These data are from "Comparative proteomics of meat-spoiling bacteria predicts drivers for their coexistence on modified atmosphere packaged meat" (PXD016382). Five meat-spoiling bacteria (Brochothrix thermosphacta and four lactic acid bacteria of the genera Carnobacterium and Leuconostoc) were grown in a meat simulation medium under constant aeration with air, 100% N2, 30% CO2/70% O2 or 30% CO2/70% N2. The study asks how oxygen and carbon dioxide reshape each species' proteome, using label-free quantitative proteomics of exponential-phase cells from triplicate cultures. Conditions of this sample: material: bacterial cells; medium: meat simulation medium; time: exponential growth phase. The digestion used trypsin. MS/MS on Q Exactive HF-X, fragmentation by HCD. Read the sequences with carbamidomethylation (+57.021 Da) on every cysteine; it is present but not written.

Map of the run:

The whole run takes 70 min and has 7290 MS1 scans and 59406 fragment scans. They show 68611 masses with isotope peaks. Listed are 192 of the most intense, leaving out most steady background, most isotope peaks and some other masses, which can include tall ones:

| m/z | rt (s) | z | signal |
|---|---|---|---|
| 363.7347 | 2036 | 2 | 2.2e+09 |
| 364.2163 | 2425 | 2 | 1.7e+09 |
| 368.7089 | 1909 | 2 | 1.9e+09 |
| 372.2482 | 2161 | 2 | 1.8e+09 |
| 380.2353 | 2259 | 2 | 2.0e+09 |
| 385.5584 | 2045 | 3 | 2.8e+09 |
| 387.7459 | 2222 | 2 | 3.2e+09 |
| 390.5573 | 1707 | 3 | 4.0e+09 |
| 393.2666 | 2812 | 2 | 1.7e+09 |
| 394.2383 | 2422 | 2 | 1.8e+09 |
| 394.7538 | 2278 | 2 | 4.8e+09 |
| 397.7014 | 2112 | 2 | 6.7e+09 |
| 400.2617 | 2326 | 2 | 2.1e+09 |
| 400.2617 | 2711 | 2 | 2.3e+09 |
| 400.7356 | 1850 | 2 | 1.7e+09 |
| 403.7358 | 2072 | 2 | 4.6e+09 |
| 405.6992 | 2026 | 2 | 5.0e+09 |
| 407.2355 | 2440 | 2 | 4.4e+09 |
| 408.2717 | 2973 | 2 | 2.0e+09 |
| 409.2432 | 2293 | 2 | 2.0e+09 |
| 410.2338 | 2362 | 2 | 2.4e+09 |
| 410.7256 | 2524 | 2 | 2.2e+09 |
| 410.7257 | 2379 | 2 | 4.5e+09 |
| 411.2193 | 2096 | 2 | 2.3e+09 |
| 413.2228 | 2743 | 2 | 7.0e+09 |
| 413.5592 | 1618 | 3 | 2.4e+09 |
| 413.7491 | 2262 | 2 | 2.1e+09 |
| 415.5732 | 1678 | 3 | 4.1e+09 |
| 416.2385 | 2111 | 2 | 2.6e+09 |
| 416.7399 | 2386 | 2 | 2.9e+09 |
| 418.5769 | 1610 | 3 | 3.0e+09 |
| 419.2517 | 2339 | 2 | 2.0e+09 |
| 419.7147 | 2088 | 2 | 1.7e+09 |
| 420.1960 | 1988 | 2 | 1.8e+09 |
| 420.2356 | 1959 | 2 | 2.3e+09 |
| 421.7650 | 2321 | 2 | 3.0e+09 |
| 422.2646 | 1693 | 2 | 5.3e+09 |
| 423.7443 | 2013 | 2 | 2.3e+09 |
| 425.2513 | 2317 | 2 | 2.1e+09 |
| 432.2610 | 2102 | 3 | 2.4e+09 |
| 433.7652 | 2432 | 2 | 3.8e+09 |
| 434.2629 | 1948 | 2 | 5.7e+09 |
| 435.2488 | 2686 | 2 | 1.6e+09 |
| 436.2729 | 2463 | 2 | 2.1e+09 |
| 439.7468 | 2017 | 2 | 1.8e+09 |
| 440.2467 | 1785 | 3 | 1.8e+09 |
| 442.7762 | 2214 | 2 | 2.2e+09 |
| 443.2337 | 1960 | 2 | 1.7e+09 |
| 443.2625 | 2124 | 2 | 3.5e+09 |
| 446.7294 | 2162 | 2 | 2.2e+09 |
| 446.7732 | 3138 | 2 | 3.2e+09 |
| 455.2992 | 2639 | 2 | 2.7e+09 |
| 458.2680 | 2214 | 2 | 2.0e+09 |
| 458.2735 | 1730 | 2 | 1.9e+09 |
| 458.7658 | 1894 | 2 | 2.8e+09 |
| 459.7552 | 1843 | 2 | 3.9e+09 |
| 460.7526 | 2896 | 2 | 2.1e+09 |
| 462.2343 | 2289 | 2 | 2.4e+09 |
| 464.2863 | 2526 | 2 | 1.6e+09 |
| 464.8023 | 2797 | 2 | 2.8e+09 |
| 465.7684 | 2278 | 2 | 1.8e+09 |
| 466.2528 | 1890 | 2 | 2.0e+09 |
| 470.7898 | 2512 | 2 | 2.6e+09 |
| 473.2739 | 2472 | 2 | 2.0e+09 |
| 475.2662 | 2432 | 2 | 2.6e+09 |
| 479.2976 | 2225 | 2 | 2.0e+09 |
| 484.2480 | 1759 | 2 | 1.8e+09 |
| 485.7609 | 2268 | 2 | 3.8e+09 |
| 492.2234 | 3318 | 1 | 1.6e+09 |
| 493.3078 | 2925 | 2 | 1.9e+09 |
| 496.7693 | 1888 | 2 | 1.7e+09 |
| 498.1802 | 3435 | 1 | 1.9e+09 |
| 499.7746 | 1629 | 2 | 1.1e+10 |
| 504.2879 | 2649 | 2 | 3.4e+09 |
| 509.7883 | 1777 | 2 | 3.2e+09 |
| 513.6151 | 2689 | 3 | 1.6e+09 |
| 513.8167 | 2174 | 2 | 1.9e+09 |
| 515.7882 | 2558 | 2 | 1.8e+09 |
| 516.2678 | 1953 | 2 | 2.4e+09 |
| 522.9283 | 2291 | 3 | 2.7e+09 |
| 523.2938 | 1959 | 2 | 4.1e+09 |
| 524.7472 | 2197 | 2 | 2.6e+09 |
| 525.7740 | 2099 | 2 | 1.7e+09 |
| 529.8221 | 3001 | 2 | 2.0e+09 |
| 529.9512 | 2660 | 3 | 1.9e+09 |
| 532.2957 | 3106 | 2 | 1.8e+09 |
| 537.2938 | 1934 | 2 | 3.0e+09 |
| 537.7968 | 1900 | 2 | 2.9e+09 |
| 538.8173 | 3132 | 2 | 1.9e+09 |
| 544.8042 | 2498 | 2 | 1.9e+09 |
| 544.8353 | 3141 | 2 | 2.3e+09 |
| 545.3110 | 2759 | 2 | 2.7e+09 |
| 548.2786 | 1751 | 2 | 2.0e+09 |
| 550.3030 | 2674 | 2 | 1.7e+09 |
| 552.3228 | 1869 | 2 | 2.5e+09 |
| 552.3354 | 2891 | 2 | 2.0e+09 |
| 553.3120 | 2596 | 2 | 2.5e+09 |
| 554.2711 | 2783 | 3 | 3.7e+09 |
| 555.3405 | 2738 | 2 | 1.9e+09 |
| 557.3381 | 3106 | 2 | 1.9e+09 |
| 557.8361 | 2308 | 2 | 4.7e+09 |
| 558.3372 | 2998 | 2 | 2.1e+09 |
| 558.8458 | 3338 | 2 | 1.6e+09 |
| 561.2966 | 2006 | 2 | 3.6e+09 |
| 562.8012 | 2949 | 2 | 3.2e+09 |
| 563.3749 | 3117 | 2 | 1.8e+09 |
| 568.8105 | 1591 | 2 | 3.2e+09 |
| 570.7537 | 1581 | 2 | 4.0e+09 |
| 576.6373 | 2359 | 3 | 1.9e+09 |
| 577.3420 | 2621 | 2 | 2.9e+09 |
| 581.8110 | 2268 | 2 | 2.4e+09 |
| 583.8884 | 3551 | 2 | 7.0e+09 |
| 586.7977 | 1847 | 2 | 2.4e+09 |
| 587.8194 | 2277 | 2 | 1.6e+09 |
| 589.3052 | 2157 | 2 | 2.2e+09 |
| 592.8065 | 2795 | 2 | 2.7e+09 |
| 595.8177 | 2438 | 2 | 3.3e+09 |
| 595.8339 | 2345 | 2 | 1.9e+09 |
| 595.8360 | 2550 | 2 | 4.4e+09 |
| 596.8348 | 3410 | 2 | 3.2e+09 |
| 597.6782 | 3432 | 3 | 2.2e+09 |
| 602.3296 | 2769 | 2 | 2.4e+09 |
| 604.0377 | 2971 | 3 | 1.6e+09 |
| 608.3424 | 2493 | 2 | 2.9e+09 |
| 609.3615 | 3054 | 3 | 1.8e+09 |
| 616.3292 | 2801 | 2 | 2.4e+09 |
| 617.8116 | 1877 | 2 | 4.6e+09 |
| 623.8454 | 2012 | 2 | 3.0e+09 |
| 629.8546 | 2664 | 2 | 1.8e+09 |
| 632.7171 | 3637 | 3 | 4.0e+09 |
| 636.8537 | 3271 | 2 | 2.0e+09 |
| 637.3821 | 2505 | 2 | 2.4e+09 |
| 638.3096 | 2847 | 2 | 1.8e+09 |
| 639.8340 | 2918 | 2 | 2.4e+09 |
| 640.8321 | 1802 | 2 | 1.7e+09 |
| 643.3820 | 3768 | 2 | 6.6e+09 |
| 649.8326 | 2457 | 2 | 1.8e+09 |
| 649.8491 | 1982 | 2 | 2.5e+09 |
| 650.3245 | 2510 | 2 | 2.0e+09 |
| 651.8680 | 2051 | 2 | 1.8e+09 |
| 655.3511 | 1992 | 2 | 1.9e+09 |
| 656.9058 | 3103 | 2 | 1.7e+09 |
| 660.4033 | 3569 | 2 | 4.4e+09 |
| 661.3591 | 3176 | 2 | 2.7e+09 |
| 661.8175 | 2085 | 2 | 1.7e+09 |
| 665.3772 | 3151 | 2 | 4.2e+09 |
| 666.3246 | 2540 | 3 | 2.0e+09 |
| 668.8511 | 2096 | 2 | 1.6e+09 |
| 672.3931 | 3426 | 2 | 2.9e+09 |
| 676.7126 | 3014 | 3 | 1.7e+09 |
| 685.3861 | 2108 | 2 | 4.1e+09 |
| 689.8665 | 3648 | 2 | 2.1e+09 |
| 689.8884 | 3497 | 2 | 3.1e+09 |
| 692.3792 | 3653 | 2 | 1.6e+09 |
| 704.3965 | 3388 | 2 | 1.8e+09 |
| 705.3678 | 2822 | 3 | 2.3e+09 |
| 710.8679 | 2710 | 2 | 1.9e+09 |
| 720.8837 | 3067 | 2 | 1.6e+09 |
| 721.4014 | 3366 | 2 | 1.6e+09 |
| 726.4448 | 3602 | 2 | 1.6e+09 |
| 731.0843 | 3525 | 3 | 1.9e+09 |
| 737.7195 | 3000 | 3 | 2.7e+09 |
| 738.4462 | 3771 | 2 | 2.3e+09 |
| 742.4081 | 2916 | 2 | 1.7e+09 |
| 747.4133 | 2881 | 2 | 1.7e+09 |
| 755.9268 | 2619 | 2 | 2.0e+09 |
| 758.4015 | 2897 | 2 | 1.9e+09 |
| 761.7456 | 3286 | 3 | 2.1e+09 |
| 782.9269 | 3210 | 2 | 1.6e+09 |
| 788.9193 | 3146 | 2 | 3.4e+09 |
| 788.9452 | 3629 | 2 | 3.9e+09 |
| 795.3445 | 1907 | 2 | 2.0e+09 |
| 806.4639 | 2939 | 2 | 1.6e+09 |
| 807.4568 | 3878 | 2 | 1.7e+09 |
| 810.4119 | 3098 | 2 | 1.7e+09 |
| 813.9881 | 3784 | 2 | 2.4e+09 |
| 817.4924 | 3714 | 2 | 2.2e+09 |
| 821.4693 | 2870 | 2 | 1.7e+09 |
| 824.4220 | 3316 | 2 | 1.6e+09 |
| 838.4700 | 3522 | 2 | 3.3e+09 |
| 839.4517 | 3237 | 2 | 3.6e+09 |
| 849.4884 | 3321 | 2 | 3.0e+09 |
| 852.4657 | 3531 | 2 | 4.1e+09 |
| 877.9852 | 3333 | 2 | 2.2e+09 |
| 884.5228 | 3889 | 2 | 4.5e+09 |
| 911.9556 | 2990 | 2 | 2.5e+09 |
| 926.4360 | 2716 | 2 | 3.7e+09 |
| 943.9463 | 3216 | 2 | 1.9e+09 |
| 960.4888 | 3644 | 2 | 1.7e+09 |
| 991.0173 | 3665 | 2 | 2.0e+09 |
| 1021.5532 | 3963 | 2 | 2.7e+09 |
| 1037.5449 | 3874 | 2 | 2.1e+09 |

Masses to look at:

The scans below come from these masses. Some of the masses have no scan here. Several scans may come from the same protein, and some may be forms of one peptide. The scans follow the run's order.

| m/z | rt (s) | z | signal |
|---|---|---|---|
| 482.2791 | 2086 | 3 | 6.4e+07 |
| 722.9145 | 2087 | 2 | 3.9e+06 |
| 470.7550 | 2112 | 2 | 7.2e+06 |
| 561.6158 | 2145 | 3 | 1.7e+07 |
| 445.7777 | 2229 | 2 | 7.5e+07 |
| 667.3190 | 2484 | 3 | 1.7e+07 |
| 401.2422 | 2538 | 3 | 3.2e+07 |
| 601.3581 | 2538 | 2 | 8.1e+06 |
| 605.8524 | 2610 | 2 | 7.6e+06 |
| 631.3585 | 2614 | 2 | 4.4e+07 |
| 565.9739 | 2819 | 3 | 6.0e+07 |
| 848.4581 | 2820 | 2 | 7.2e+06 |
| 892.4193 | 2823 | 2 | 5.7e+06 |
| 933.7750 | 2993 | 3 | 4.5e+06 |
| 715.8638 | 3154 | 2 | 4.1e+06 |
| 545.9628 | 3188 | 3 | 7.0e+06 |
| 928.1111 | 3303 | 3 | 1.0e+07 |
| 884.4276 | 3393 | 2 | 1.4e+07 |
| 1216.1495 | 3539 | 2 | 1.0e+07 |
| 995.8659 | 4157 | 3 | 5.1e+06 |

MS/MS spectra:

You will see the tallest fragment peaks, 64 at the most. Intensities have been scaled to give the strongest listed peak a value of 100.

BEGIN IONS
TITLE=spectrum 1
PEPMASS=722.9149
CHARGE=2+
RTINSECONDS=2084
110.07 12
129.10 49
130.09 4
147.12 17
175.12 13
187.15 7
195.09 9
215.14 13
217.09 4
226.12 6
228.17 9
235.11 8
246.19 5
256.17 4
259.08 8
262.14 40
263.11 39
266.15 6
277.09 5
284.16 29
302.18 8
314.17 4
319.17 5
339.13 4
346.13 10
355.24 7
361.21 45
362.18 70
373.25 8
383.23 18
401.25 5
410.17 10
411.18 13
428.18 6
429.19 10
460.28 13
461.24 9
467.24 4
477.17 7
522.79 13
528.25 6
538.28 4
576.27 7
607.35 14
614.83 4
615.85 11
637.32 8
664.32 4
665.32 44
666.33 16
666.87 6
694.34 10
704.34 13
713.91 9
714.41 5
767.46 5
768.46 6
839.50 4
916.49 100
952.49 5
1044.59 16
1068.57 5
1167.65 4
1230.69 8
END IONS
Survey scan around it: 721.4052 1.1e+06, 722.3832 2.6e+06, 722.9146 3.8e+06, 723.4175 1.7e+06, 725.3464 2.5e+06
Identified fragments:
175.12,y1
187.15,a2
215.14,b2
284.16,b3-H2O
302.18,b3
314.17,int(ALE)
373.25,a4
383.23,b4-H2O
401.25,b4
522.79,y9++
615.85,y11++
713.91,p-H2O++
714.41,p-NH3++
916.49,y8
1044.59,y9
1230.69,y11
Leading candidate: ITSVKPTALETER
How sure: probable, 90%
Alternatives: none in contention
Source protein: Septation ring formation regulator EzrA (CNY62_09255, A0A291KI27)

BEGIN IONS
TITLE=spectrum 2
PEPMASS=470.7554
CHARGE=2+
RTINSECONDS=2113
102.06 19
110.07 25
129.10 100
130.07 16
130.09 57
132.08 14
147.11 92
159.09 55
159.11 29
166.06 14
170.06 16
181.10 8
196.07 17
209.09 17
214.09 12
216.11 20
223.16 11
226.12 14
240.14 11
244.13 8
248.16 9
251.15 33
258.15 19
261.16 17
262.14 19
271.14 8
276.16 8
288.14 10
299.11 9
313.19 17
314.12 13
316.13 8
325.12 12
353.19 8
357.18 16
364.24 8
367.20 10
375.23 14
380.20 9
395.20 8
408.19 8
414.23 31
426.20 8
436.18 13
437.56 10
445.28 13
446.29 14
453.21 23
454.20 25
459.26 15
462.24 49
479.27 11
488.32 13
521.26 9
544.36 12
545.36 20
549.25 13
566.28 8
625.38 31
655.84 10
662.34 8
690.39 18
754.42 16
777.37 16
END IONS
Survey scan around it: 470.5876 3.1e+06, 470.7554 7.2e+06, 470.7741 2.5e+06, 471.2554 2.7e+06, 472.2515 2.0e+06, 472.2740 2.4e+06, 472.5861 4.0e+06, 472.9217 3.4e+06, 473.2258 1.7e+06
Identified fragments:
102.06,E immonium
110.07,H immonium
129.10,y1-H2O
130.09,y1-NH3
147.11,y1
159.09,W immonium
244.13,y2-H2O
262.14,y2
288.14,a2
313.19,y5++
316.13,b2
364.24,int(HLI)
375.23,y3
380.20,int(EHL)
462.24,p-NH3++
479.27,int(HLID)
488.32,y4
566.28,b4
625.38,y5
754.42,y6
Leading candidate: WEHLIDK
How sure: secure, 99%
Alternatives: none in contention
Source protein: Septation ring formation regulator EzrA (CNY62_09255, A0A291KI27)

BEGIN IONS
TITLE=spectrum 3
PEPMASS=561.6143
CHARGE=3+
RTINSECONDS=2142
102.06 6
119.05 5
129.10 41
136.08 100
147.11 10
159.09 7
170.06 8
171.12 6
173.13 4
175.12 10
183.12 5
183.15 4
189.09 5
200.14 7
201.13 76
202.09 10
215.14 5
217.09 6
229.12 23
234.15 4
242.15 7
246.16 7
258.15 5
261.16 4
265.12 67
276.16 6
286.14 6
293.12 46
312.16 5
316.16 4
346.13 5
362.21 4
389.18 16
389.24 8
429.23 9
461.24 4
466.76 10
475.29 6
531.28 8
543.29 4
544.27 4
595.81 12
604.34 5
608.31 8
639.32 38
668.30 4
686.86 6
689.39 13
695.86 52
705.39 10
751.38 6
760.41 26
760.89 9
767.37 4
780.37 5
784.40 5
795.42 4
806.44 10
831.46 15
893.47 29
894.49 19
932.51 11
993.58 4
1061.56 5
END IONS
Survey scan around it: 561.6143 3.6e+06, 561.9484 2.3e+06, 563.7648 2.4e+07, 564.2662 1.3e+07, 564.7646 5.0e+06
Identified fragments:
102.06,E immonium
136.08,Y immonium
173.13,int(LS-CO)
175.12,y1
183.12,int(LS-H2O)
189.09,int(SE-CO)
200.14,int(AK)
201.13,int(LS)
217.09,int(SE)
265.12,a2
293.12,b2
346.13,int(SEE)
466.76,y9++
531.28,y10++
595.81,y11++
639.32,y12++
686.86,y13-H2O++
689.39,y6
695.86,y13++
751.38,y14-H2O++
831.46,y8
932.51,y9
1061.56,y10
Leading candidate: YELSEETAAKPASMR
How sure: secure, 99%
Alternatives: none in contention
Source protein: Septation ring formation regulator EzrA (CNY62_09255, A0A291KI27)
Further peaks fit a co-eluting peptide: DLSTTEIQSK [z=2] - y1 147.11, b2 229.12, y2 234.15, b3 316.16, y3 362.21, y4 475.29, y5 604.34, y6 705.39, y7 806.44, y8 893.47

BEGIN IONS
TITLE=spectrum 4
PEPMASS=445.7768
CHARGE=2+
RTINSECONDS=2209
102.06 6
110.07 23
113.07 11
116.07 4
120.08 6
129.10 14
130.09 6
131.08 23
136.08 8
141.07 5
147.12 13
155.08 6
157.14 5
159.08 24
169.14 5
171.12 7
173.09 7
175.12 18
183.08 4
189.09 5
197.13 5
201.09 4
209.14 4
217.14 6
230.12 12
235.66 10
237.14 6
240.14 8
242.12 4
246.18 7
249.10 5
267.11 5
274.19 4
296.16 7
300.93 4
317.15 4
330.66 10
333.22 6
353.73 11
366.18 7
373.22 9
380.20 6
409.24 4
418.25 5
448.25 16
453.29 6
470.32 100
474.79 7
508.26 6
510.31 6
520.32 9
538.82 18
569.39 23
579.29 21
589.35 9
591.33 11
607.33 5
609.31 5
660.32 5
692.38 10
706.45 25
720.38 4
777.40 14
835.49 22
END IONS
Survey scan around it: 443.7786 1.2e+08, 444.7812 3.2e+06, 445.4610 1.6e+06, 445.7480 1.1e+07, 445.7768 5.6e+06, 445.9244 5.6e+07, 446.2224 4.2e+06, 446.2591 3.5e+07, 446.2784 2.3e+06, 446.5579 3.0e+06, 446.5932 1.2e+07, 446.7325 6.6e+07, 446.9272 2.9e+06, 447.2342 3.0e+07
Identified fragments: none
Leading candidate: no confident match

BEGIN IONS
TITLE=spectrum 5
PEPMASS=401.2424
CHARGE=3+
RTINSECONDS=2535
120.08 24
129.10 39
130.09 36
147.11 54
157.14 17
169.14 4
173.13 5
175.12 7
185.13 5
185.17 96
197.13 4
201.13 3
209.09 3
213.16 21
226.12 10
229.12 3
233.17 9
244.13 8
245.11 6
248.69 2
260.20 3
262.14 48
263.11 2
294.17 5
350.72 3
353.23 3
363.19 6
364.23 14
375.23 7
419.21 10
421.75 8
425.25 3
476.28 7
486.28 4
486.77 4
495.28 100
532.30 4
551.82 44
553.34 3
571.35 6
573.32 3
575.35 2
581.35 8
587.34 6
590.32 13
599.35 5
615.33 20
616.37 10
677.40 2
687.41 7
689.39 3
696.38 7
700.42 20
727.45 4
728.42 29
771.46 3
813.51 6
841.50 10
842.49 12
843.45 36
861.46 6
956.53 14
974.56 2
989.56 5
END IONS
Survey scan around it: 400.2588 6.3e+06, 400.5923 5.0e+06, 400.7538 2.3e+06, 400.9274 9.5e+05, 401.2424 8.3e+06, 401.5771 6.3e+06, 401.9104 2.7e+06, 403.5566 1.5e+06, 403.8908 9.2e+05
Identified fragments:
120.08,F immonium
129.10,y1-H2O
130.09,y1-NH3
147.11,y1
169.14,int(PV-CO)
185.17,a2
197.13,int(PV)
201.13,int(ID-CO)
213.16,b2
229.12,int(ID)
244.13,y2-H2O
245.11,y2-NH3
262.14,y2
263.11,int(FD)
364.23,y6++
375.23,y3
419.21,int(FDR)
421.75,y7++
425.25,int(PVID)
486.28,y8-H2O++
486.77,y8-NH3++
495.28,y8++
532.30,int(LFDR)
551.82,y9++
553.34,y5-H2O
571.35,y5
700.42,a6
727.45,y6
728.42,b6
842.49,y7
989.56,y8
Leading candidate: VLFDRPVIDK
How sure: secure, 99%
Alternatives: none in contention
Source protein: Septation ring formation regulator EzrA (CNY62_09255, A0A291KI27)

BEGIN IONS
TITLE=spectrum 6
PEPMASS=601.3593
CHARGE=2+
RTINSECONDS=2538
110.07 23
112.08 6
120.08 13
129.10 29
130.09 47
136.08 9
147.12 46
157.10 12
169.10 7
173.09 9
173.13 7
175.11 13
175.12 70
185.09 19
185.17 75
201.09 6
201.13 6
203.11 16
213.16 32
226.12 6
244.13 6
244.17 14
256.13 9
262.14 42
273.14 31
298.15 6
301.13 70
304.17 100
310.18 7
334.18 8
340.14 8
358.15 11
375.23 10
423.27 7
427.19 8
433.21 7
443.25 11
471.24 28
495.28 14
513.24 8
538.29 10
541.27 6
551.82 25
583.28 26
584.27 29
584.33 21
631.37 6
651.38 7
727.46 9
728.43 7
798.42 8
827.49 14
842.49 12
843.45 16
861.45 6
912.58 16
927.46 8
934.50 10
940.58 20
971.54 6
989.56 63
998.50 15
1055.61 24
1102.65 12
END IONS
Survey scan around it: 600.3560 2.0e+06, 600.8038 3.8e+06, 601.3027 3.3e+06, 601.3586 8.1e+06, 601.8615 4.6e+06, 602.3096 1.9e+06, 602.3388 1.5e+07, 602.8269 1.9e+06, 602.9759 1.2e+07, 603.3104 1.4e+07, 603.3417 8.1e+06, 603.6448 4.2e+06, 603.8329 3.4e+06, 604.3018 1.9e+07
Same neutral mass as scan 5, in a different charge state and at about the same time. The peaks in common include scan 5's y1, y2, y3, y6, y7, y8, y8++ and y9++.
Identified fragments:
120.08,F immonium
129.10,y1-H2O
130.09,y1-NH3
147.12,y1
185.17,a2
213.16,b2
244.13,y2-H2O
262.14,y2
375.23,y3
495.28,y8++
551.82,y9++
631.37,b5
727.46,y6
728.43,b6
827.49,b7
842.49,y7
912.58,a8
940.58,b8
971.54,y8-H2O
989.56,y8
1055.61,b9
1102.65,y9
Leading candidate: VLFDRPVIDK
How sure: secure, 99%
Alternatives: none in contention
Source protein: Septation ring formation regulator EzrA (CNY62_09255, A0A291KI27)

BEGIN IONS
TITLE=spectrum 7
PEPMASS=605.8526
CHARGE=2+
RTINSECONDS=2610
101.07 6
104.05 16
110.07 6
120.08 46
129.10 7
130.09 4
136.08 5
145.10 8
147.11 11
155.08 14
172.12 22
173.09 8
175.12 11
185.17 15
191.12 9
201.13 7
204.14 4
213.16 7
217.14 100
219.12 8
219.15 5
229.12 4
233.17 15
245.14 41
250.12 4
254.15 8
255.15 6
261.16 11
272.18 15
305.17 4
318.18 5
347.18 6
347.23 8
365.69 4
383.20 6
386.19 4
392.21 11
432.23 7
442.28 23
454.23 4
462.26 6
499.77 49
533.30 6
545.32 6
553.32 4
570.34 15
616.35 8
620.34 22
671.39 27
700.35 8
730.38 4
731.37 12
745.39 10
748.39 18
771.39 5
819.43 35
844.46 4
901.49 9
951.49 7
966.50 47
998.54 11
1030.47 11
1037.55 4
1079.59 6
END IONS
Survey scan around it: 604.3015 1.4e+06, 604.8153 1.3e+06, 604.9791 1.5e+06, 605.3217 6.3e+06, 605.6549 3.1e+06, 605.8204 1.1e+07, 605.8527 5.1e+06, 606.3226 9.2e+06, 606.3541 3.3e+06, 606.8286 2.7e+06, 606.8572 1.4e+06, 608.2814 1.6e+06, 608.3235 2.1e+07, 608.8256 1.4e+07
Identified fragments: none
Leading candidate: unidentified

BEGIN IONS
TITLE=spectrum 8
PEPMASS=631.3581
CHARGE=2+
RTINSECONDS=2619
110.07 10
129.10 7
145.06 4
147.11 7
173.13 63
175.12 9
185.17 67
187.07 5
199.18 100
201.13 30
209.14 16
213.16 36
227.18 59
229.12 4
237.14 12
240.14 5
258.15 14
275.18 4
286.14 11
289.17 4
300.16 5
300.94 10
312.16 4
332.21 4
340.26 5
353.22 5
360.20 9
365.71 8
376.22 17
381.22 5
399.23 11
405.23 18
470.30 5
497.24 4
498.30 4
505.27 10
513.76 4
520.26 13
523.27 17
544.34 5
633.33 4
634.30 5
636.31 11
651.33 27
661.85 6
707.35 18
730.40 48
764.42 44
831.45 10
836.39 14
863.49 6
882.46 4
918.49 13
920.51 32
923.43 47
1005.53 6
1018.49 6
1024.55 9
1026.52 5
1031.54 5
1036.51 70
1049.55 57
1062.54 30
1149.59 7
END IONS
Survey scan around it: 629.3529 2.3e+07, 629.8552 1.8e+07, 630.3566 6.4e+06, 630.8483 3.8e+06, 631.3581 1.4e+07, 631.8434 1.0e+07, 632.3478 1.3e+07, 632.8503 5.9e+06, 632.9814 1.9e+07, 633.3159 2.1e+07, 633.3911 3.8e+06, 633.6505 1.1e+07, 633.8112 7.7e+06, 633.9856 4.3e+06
Identified fragments:
175.12,y1
185.17,a2
213.16,b2
286.14,int(VEG)
289.17,y2
360.20,y3
381.22,b4-H2O
399.23,b4
470.30,a5
498.30,b5
523.27,y4
634.30,y5-NH3
651.33,y5
764.42,y6
863.49,y7
920.51,y8
1031.54,y9-H2O
1049.55,y9
Leading candidate: LVEGVIQYANR
How sure: secure, 99%
Alternatives: none in contention
Source protein: Septation ring formation regulator EzrA (CNY62_09255, A0A291KI27)

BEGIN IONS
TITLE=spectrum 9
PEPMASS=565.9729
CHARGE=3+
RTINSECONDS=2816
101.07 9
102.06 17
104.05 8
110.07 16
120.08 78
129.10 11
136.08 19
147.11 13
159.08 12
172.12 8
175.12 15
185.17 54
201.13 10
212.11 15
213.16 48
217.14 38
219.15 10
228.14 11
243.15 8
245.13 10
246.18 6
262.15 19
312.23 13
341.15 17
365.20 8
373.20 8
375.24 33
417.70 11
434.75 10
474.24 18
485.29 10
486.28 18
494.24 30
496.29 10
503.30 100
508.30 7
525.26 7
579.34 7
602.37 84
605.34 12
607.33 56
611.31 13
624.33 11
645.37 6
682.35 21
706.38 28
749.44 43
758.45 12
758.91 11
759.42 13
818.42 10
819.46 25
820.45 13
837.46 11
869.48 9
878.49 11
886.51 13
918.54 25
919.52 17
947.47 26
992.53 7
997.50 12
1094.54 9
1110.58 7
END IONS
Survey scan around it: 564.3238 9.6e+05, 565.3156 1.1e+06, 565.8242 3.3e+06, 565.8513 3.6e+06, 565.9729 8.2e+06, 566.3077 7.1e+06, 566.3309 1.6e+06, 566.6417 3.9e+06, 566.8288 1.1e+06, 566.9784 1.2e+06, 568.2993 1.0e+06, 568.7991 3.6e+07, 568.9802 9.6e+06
Identified fragments:
101.07,Q immonium
102.06,E immonium
110.07,H immonium
120.08,F immonium
175.12,y1
201.13,int(LS)
212.11,int(PN)
228.14,b2
243.15,y4-H2O++
262.15,y2
341.15,int(PNE)
365.20,b3
375.24,y3
474.24,b8++
485.29,y4-H2O
486.28,y4-NH3
494.24,b4
503.30,y4
579.34,a5
602.37,y5
607.33,b5
749.44,y6
818.42,b7
878.49,y7
947.47,b8
992.53,y8
1094.54,b9
Leading candidate: LNHELPNEFVQLSR
How sure: secure, 99%
Alternatives: none in contention
Source protein: Septation ring formation regulator EzrA (CNY62_09255, A0A291KI27)

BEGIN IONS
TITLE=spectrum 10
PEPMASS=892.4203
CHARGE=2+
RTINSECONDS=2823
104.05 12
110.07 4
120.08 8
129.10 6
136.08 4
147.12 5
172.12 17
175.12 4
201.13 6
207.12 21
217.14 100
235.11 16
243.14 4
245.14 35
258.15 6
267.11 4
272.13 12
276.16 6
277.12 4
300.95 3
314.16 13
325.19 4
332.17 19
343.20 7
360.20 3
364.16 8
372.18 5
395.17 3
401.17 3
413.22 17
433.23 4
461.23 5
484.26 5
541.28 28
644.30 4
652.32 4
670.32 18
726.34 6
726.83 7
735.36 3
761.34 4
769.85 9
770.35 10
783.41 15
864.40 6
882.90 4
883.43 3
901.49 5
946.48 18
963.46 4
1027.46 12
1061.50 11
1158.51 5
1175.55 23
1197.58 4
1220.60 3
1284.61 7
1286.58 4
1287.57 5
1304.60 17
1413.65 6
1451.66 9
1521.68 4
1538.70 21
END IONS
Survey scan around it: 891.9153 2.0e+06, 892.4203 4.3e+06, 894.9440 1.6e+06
Identified fragments:
104.05,M immonium
110.07,H immonium
120.08,F immonium
129.10,y1-H2O
136.08,Y immonium
147.12,y1
201.13,int(IS)
207.12,int(SF-CO)
217.14,a2
235.11,int(SF)
243.14,int(LE)
245.14,b2
258.15,y2-H2O
267.11,int(HE)
276.16,y2
277.12,int(FE)
314.16,b3-H2O
332.17,b3
364.16,int(SFE)
413.22,y3
461.23,b4-H2O
484.26,y4
541.28,y5
652.32,y6-H2O
670.32,y6
726.34,y12++
761.34,y13-NH3++
769.85,y13++
770.35,y13++ isotope
783.41,y7
946.48,y8
1061.50,y9
1175.55,y10
1286.58,y11-H2O
1287.57,y11-NH3
1304.60,y11
1451.66,y12
1521.68,y13-NH3
1538.70,y13
Leading candidate: MISFENDYLEGAHEK selected as M+1
How sure: probable, 90%
Alternatives: none in contention
Source protein: Low specificity L-threonine aldolase (CNY62_00475, A0A1D2LK26)

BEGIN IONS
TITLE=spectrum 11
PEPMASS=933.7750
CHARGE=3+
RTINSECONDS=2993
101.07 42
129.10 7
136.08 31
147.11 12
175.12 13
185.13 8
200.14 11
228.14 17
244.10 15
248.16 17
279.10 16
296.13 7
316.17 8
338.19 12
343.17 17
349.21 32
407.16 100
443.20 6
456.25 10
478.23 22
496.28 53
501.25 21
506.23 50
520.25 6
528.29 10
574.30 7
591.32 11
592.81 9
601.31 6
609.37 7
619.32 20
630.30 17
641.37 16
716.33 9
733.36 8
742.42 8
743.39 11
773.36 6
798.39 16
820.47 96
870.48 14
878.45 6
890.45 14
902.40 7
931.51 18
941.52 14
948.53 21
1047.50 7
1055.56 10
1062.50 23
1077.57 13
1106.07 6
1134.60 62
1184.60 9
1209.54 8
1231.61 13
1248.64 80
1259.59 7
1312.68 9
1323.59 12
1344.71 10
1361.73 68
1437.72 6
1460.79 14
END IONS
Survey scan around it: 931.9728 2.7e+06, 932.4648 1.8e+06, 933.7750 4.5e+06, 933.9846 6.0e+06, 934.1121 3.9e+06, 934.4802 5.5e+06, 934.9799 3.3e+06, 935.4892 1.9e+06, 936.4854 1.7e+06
Identified fragments:
101.07,Q immonium
136.08,Y immonium
175.12,y1
338.19,y2
501.25,y3
528.29,b4
592.81,b10++
630.30,y4
641.37,b5
742.42,b6
743.39,y5
870.48,b7
890.45,y6
941.52,b8
1055.56,b9
1062.50,y8
1184.60,b10
1209.54,y9
1259.59,y10-CH4SO
1312.68,b11
1323.59,y10
Leading candidate: LREEITQANEQYNM[+15.9949]GDFLEYYR selected as M+1
How sure: probable, 95%
Alternatives: none in contention
Source protein: Septation ring formation regulator EzrA (CNY62_09255, A0A291KI27)

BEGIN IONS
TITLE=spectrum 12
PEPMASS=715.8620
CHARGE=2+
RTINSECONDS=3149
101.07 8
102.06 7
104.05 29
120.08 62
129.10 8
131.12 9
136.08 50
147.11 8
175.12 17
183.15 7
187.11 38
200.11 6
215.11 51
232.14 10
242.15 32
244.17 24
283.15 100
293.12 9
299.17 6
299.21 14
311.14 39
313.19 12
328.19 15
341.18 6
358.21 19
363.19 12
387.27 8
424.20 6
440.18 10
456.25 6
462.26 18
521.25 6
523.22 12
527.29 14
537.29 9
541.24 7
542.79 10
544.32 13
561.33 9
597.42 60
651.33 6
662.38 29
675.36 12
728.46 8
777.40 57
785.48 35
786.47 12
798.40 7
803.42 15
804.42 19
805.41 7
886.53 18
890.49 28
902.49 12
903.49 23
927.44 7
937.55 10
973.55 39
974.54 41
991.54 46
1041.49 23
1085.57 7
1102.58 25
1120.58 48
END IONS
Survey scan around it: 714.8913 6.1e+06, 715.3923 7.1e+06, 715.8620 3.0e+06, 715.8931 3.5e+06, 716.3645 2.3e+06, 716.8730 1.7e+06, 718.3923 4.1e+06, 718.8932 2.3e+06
Identified fragments:
102.06,E immonium
104.05,M immonium
120.08,F immonium
136.08,Y immonium
175.12,y1
232.14,y2
283.15,a2
293.12,int(YE)
311.14,b2
363.19,y3
440.18,b3
462.26,y4
523.22,b4-H2O
541.24,b4
662.38,y6
777.40,y7
890.49,y8
991.54,y9
1102.58,y10-H2O
1120.58,y10
Leading candidate: FYETIDTVVMGR
How sure: secure, 99%
Alternatives: none in contention
Source protein: Dihydrofolate reductase (CNY62_05085, A0A1D2LP81)
Further peaks fit a co-eluting peptide: DVLQAVQMSVNPK [z=2] - y1 147.11, b2 215.11, y2 244.17, b3 328.19, y3 358.21, b4 456.25, b5 527.29, y5 544.32, y6 675.36, y7 803.42, y8 902.49

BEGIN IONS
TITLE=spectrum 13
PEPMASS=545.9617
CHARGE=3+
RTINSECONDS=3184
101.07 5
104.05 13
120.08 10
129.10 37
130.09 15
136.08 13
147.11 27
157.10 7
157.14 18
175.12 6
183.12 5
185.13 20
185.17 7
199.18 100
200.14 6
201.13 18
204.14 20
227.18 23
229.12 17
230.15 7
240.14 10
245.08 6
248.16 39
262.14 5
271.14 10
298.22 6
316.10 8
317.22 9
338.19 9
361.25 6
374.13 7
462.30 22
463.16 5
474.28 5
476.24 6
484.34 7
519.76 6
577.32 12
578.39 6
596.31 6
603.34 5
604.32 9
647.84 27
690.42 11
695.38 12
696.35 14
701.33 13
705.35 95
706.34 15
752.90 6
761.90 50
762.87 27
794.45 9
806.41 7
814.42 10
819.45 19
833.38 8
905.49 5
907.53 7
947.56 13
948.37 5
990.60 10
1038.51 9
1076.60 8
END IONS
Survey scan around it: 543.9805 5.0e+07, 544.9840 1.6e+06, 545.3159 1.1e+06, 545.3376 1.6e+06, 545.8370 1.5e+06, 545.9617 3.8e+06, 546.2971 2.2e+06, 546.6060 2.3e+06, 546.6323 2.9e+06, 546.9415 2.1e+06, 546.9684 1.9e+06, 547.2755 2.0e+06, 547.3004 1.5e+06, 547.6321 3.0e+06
Identified fragments:
104.05,M immonium
129.10,y1-H2O
130.09,y1-NH3
147.11,y1
199.18,a2
201.13,int(LD-CO)
227.18,b2
229.12,int(LD)
230.15,y2-H2O
248.16,y2
361.25,y3
462.30,y4
463.16,int(DSME)
474.28,y8++
604.32,y10++
647.84,y11++
690.42,y6
696.35,y12-H2O++
705.35,y12++
761.90,y13++
819.45,y7
947.56,y8
1076.60,y9
Leading candidate: LLDSMEKEIDTITK
How sure: secure, 99%
Alternatives: none in contention
Source protein: Septation ring formation regulator EzrA (CNY62_09255, A0A291KI27)
Further peaks fit a co-eluting peptide: ALLVVFSSGAK [z=2] - b2 185.13, b3 298.22, y6 596.31, y7 695.38, y8 794.45, y9 907.53

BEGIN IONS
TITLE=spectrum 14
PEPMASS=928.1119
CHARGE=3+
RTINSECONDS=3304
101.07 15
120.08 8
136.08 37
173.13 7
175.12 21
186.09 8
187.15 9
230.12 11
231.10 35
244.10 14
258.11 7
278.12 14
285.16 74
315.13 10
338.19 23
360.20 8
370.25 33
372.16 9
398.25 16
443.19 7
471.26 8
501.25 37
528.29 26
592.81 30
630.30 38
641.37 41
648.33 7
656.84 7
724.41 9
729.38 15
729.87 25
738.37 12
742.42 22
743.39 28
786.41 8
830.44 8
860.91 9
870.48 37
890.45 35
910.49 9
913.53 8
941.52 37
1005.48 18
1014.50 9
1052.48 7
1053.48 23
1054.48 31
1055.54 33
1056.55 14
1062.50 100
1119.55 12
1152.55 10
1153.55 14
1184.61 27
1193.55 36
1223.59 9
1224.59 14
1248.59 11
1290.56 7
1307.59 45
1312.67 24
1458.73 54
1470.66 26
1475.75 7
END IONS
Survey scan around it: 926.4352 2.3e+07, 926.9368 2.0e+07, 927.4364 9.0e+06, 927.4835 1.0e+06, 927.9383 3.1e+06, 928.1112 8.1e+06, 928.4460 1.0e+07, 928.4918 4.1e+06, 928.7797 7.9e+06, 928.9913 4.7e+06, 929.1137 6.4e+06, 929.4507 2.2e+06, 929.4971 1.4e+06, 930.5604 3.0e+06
Identified fragments:
101.07,Q immonium
120.08,F immonium
136.08,Y immonium
175.12,y1
186.09,int(AN)
230.12,int(TQ)
244.10,int(NE)
258.11,int(EQ)
278.12,int(YN)
315.13,int(ANE)
338.19,y2
372.16,int(NEQ)
443.19,int(QANE)
471.26,b8++
501.25,y3
528.29,b4
592.81,b10++
630.30,y4
641.37,b5
648.33,b11-NH3++
656.84,b11++
724.41,b6-H2O
738.37,b12++
742.42,b6
743.39,y5
860.91,b14++
870.48,b7
890.45,y6
913.53,a8
941.52,b8
1005.48,y7
1062.50,y8
1184.61,b10
1193.55,y9
1290.56,y10-NH3
1307.59,y10
1312.67,b11
1470.66,y11
1475.75,b12
Leading candidate: LREEITQANEQYNMGDFLEYYR
How sure: secure, 99%
Alternatives: none in contention
Source protein: Septation ring formation regulator EzrA (CNY62_09255, A0A291KI27)

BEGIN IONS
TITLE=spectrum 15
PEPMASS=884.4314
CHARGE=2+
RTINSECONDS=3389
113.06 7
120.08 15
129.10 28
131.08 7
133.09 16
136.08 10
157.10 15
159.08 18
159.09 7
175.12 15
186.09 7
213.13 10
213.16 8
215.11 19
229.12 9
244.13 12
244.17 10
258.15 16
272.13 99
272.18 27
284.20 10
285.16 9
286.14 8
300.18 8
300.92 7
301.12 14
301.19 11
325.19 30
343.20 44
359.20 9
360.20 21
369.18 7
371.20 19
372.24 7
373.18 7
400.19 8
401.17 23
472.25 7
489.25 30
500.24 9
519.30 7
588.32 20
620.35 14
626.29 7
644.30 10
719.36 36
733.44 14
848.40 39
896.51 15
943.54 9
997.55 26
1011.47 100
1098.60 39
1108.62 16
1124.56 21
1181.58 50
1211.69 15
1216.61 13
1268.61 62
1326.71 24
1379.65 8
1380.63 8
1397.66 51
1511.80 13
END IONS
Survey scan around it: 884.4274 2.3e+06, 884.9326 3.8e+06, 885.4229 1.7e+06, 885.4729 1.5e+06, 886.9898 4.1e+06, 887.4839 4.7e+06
Identified fragments:
129.10,int(GV-CO)
136.08,Y immonium
157.10,int(GV)
175.12,y1
186.09,int(NA)
215.11,b2
229.12,int(VE)
244.13,a3
272.13,b3
286.14,int(GVE)
343.20,a4
360.20,y3
371.20,b4
373.18,int(GVES)
401.17,int(DGVE)
472.25,a5
489.25,y4
500.24,b5
588.32,y5
626.29,b7-H2O
644.30,b7
719.36,y6
848.40,y7
1011.47,y8
1124.56,y9
1181.58,y10
1268.61,y11
1379.65,y12-H2O
1380.63,y12-NH3
1397.66,y12
Leading candidate: VDGVESGIYEMVENAR
How sure: secure, 99%
Alternatives: none in contention
Source protein: Septation ring formation regulator EzrA (CNY62_09255, A0A291KI27)
Further peaks fit a co-eluting peptide: SAVGQDLTTYITFAGPK [z=2] - b2 159.08, y2 244.17, b3 258.15, y3 301.19, y5 519.30, y6 620.35, y7 733.44, y8 896.51, y9 997.55, y10 1098.60, y11 1211.69, y12 1326.71, y14 1511.80

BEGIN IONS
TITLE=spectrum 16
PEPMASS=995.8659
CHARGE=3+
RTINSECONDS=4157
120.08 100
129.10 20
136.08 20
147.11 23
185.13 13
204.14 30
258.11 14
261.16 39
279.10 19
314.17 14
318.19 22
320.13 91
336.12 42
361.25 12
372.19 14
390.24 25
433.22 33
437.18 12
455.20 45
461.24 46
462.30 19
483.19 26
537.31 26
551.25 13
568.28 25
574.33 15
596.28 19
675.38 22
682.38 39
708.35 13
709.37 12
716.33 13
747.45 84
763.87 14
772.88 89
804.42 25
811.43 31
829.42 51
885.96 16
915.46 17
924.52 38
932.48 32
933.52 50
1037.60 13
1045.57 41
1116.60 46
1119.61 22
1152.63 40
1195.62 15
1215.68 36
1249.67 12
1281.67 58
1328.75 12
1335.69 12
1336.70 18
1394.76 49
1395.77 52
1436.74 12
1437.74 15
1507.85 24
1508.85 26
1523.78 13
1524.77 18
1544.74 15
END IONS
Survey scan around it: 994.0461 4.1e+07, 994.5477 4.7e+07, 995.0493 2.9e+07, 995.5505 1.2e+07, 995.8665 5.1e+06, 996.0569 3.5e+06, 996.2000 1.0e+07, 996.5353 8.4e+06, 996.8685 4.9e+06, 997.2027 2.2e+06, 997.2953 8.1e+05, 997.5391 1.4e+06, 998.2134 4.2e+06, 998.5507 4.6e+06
Identified fragments:
120.08,F immonium
129.10,y1-H2O
147.11,y1
185.13,b2
261.16,y2
314.17,int(IAE)
372.19,y3-H2O
461.24,y4
574.33,y5
675.38,y6
708.35,b14++
763.87,b15-H2O++
772.88,b15++
804.42,y7
829.42,b16++
885.96,b17++
915.46,y8-NH3
932.48,y8
1045.57,y9
1116.60,y10
1215.68,y11
1328.75,y12
1436.74,y27++
1544.74,b15
Leading candidate: IAFSEGTVDHSSIAELIVALQETIAENK
How sure: secure, 99%
Alternatives: none in contention
Source protein: Septation ring formation regulator EzrA (CNY62_09255, A0A291KI27)

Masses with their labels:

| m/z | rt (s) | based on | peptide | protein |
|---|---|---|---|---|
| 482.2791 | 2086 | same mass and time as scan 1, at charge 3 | ITSVKPTALETER | Septation ring formation regulator EzrA (A0A291KI27) |
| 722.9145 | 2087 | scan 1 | ITSVKPTALETER | Septation ring formation regulator EzrA (A0A291KI27) |
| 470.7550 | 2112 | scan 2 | WEHLIDK | Septation ring formation regulator EzrA (A0A291KI27) |
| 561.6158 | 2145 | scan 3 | YELSEETAAKPASMR | Septation ring formation regulator EzrA (A0A291KI27) |
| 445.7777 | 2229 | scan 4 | unassigned | - |
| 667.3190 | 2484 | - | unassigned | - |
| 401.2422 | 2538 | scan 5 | VLFDRPVIDK | Septation ring formation regulator EzrA (A0A291KI27) |
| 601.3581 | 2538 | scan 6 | VLFDRPVIDK | Septation ring formation regulator EzrA (A0A291KI27) |
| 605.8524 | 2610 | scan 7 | unassigned | - |
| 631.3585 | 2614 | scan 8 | LVEGVIQYANR | Septation ring formation regulator EzrA (A0A291KI27) |
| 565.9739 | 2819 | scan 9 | LNHELPNEFVQLSR | Septation ring formation regulator EzrA (A0A291KI27) |
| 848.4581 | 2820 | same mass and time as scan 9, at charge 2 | LNHELPNEFVQLSR | Septation ring formation regulator EzrA (A0A291KI27) |
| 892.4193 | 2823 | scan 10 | MISFENDYLEGAHEK selected as M+1 | Low specificity L-threonine aldolase (A0A1D2LK26) |
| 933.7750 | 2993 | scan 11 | LREEITQANEQYNM[+15.9949]GDFLEYYR selected as M+1 | Septation ring formation regulator EzrA (A0A291KI27) |
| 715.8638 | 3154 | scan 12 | FYETIDTVVMGR | Dihydrofolate reductase (A0A1D2LP81) |
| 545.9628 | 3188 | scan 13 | LLDSMEKEIDTITK | Septation ring formation regulator EzrA (A0A291KI27) |
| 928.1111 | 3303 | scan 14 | LREEITQANEQYNMGDFLEYYR | Septation ring formation regulator EzrA (A0A291KI27) |
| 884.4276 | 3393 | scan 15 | VDGVESGIYEMVENAR | Septation ring formation regulator EzrA (A0A291KI27) |
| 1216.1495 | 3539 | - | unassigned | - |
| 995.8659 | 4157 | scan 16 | IAFSEGTVDHSSIAELIVALQETIAENK | Septation ring formation regulator EzrA (A0A291KI27) |

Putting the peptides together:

- Scans 1, 2, 3, 5, 6, 8, 9, 11, 13, 14, 15 and 16: 10 peptides of Septation ring formation regulator EzrA (CNY62_09255, A0A291KI27). These scans cover residues 53-62, 86-92, 113-139, 190-211, 237-250, 353-367, 382-409 and 498-524 of its 582 residues.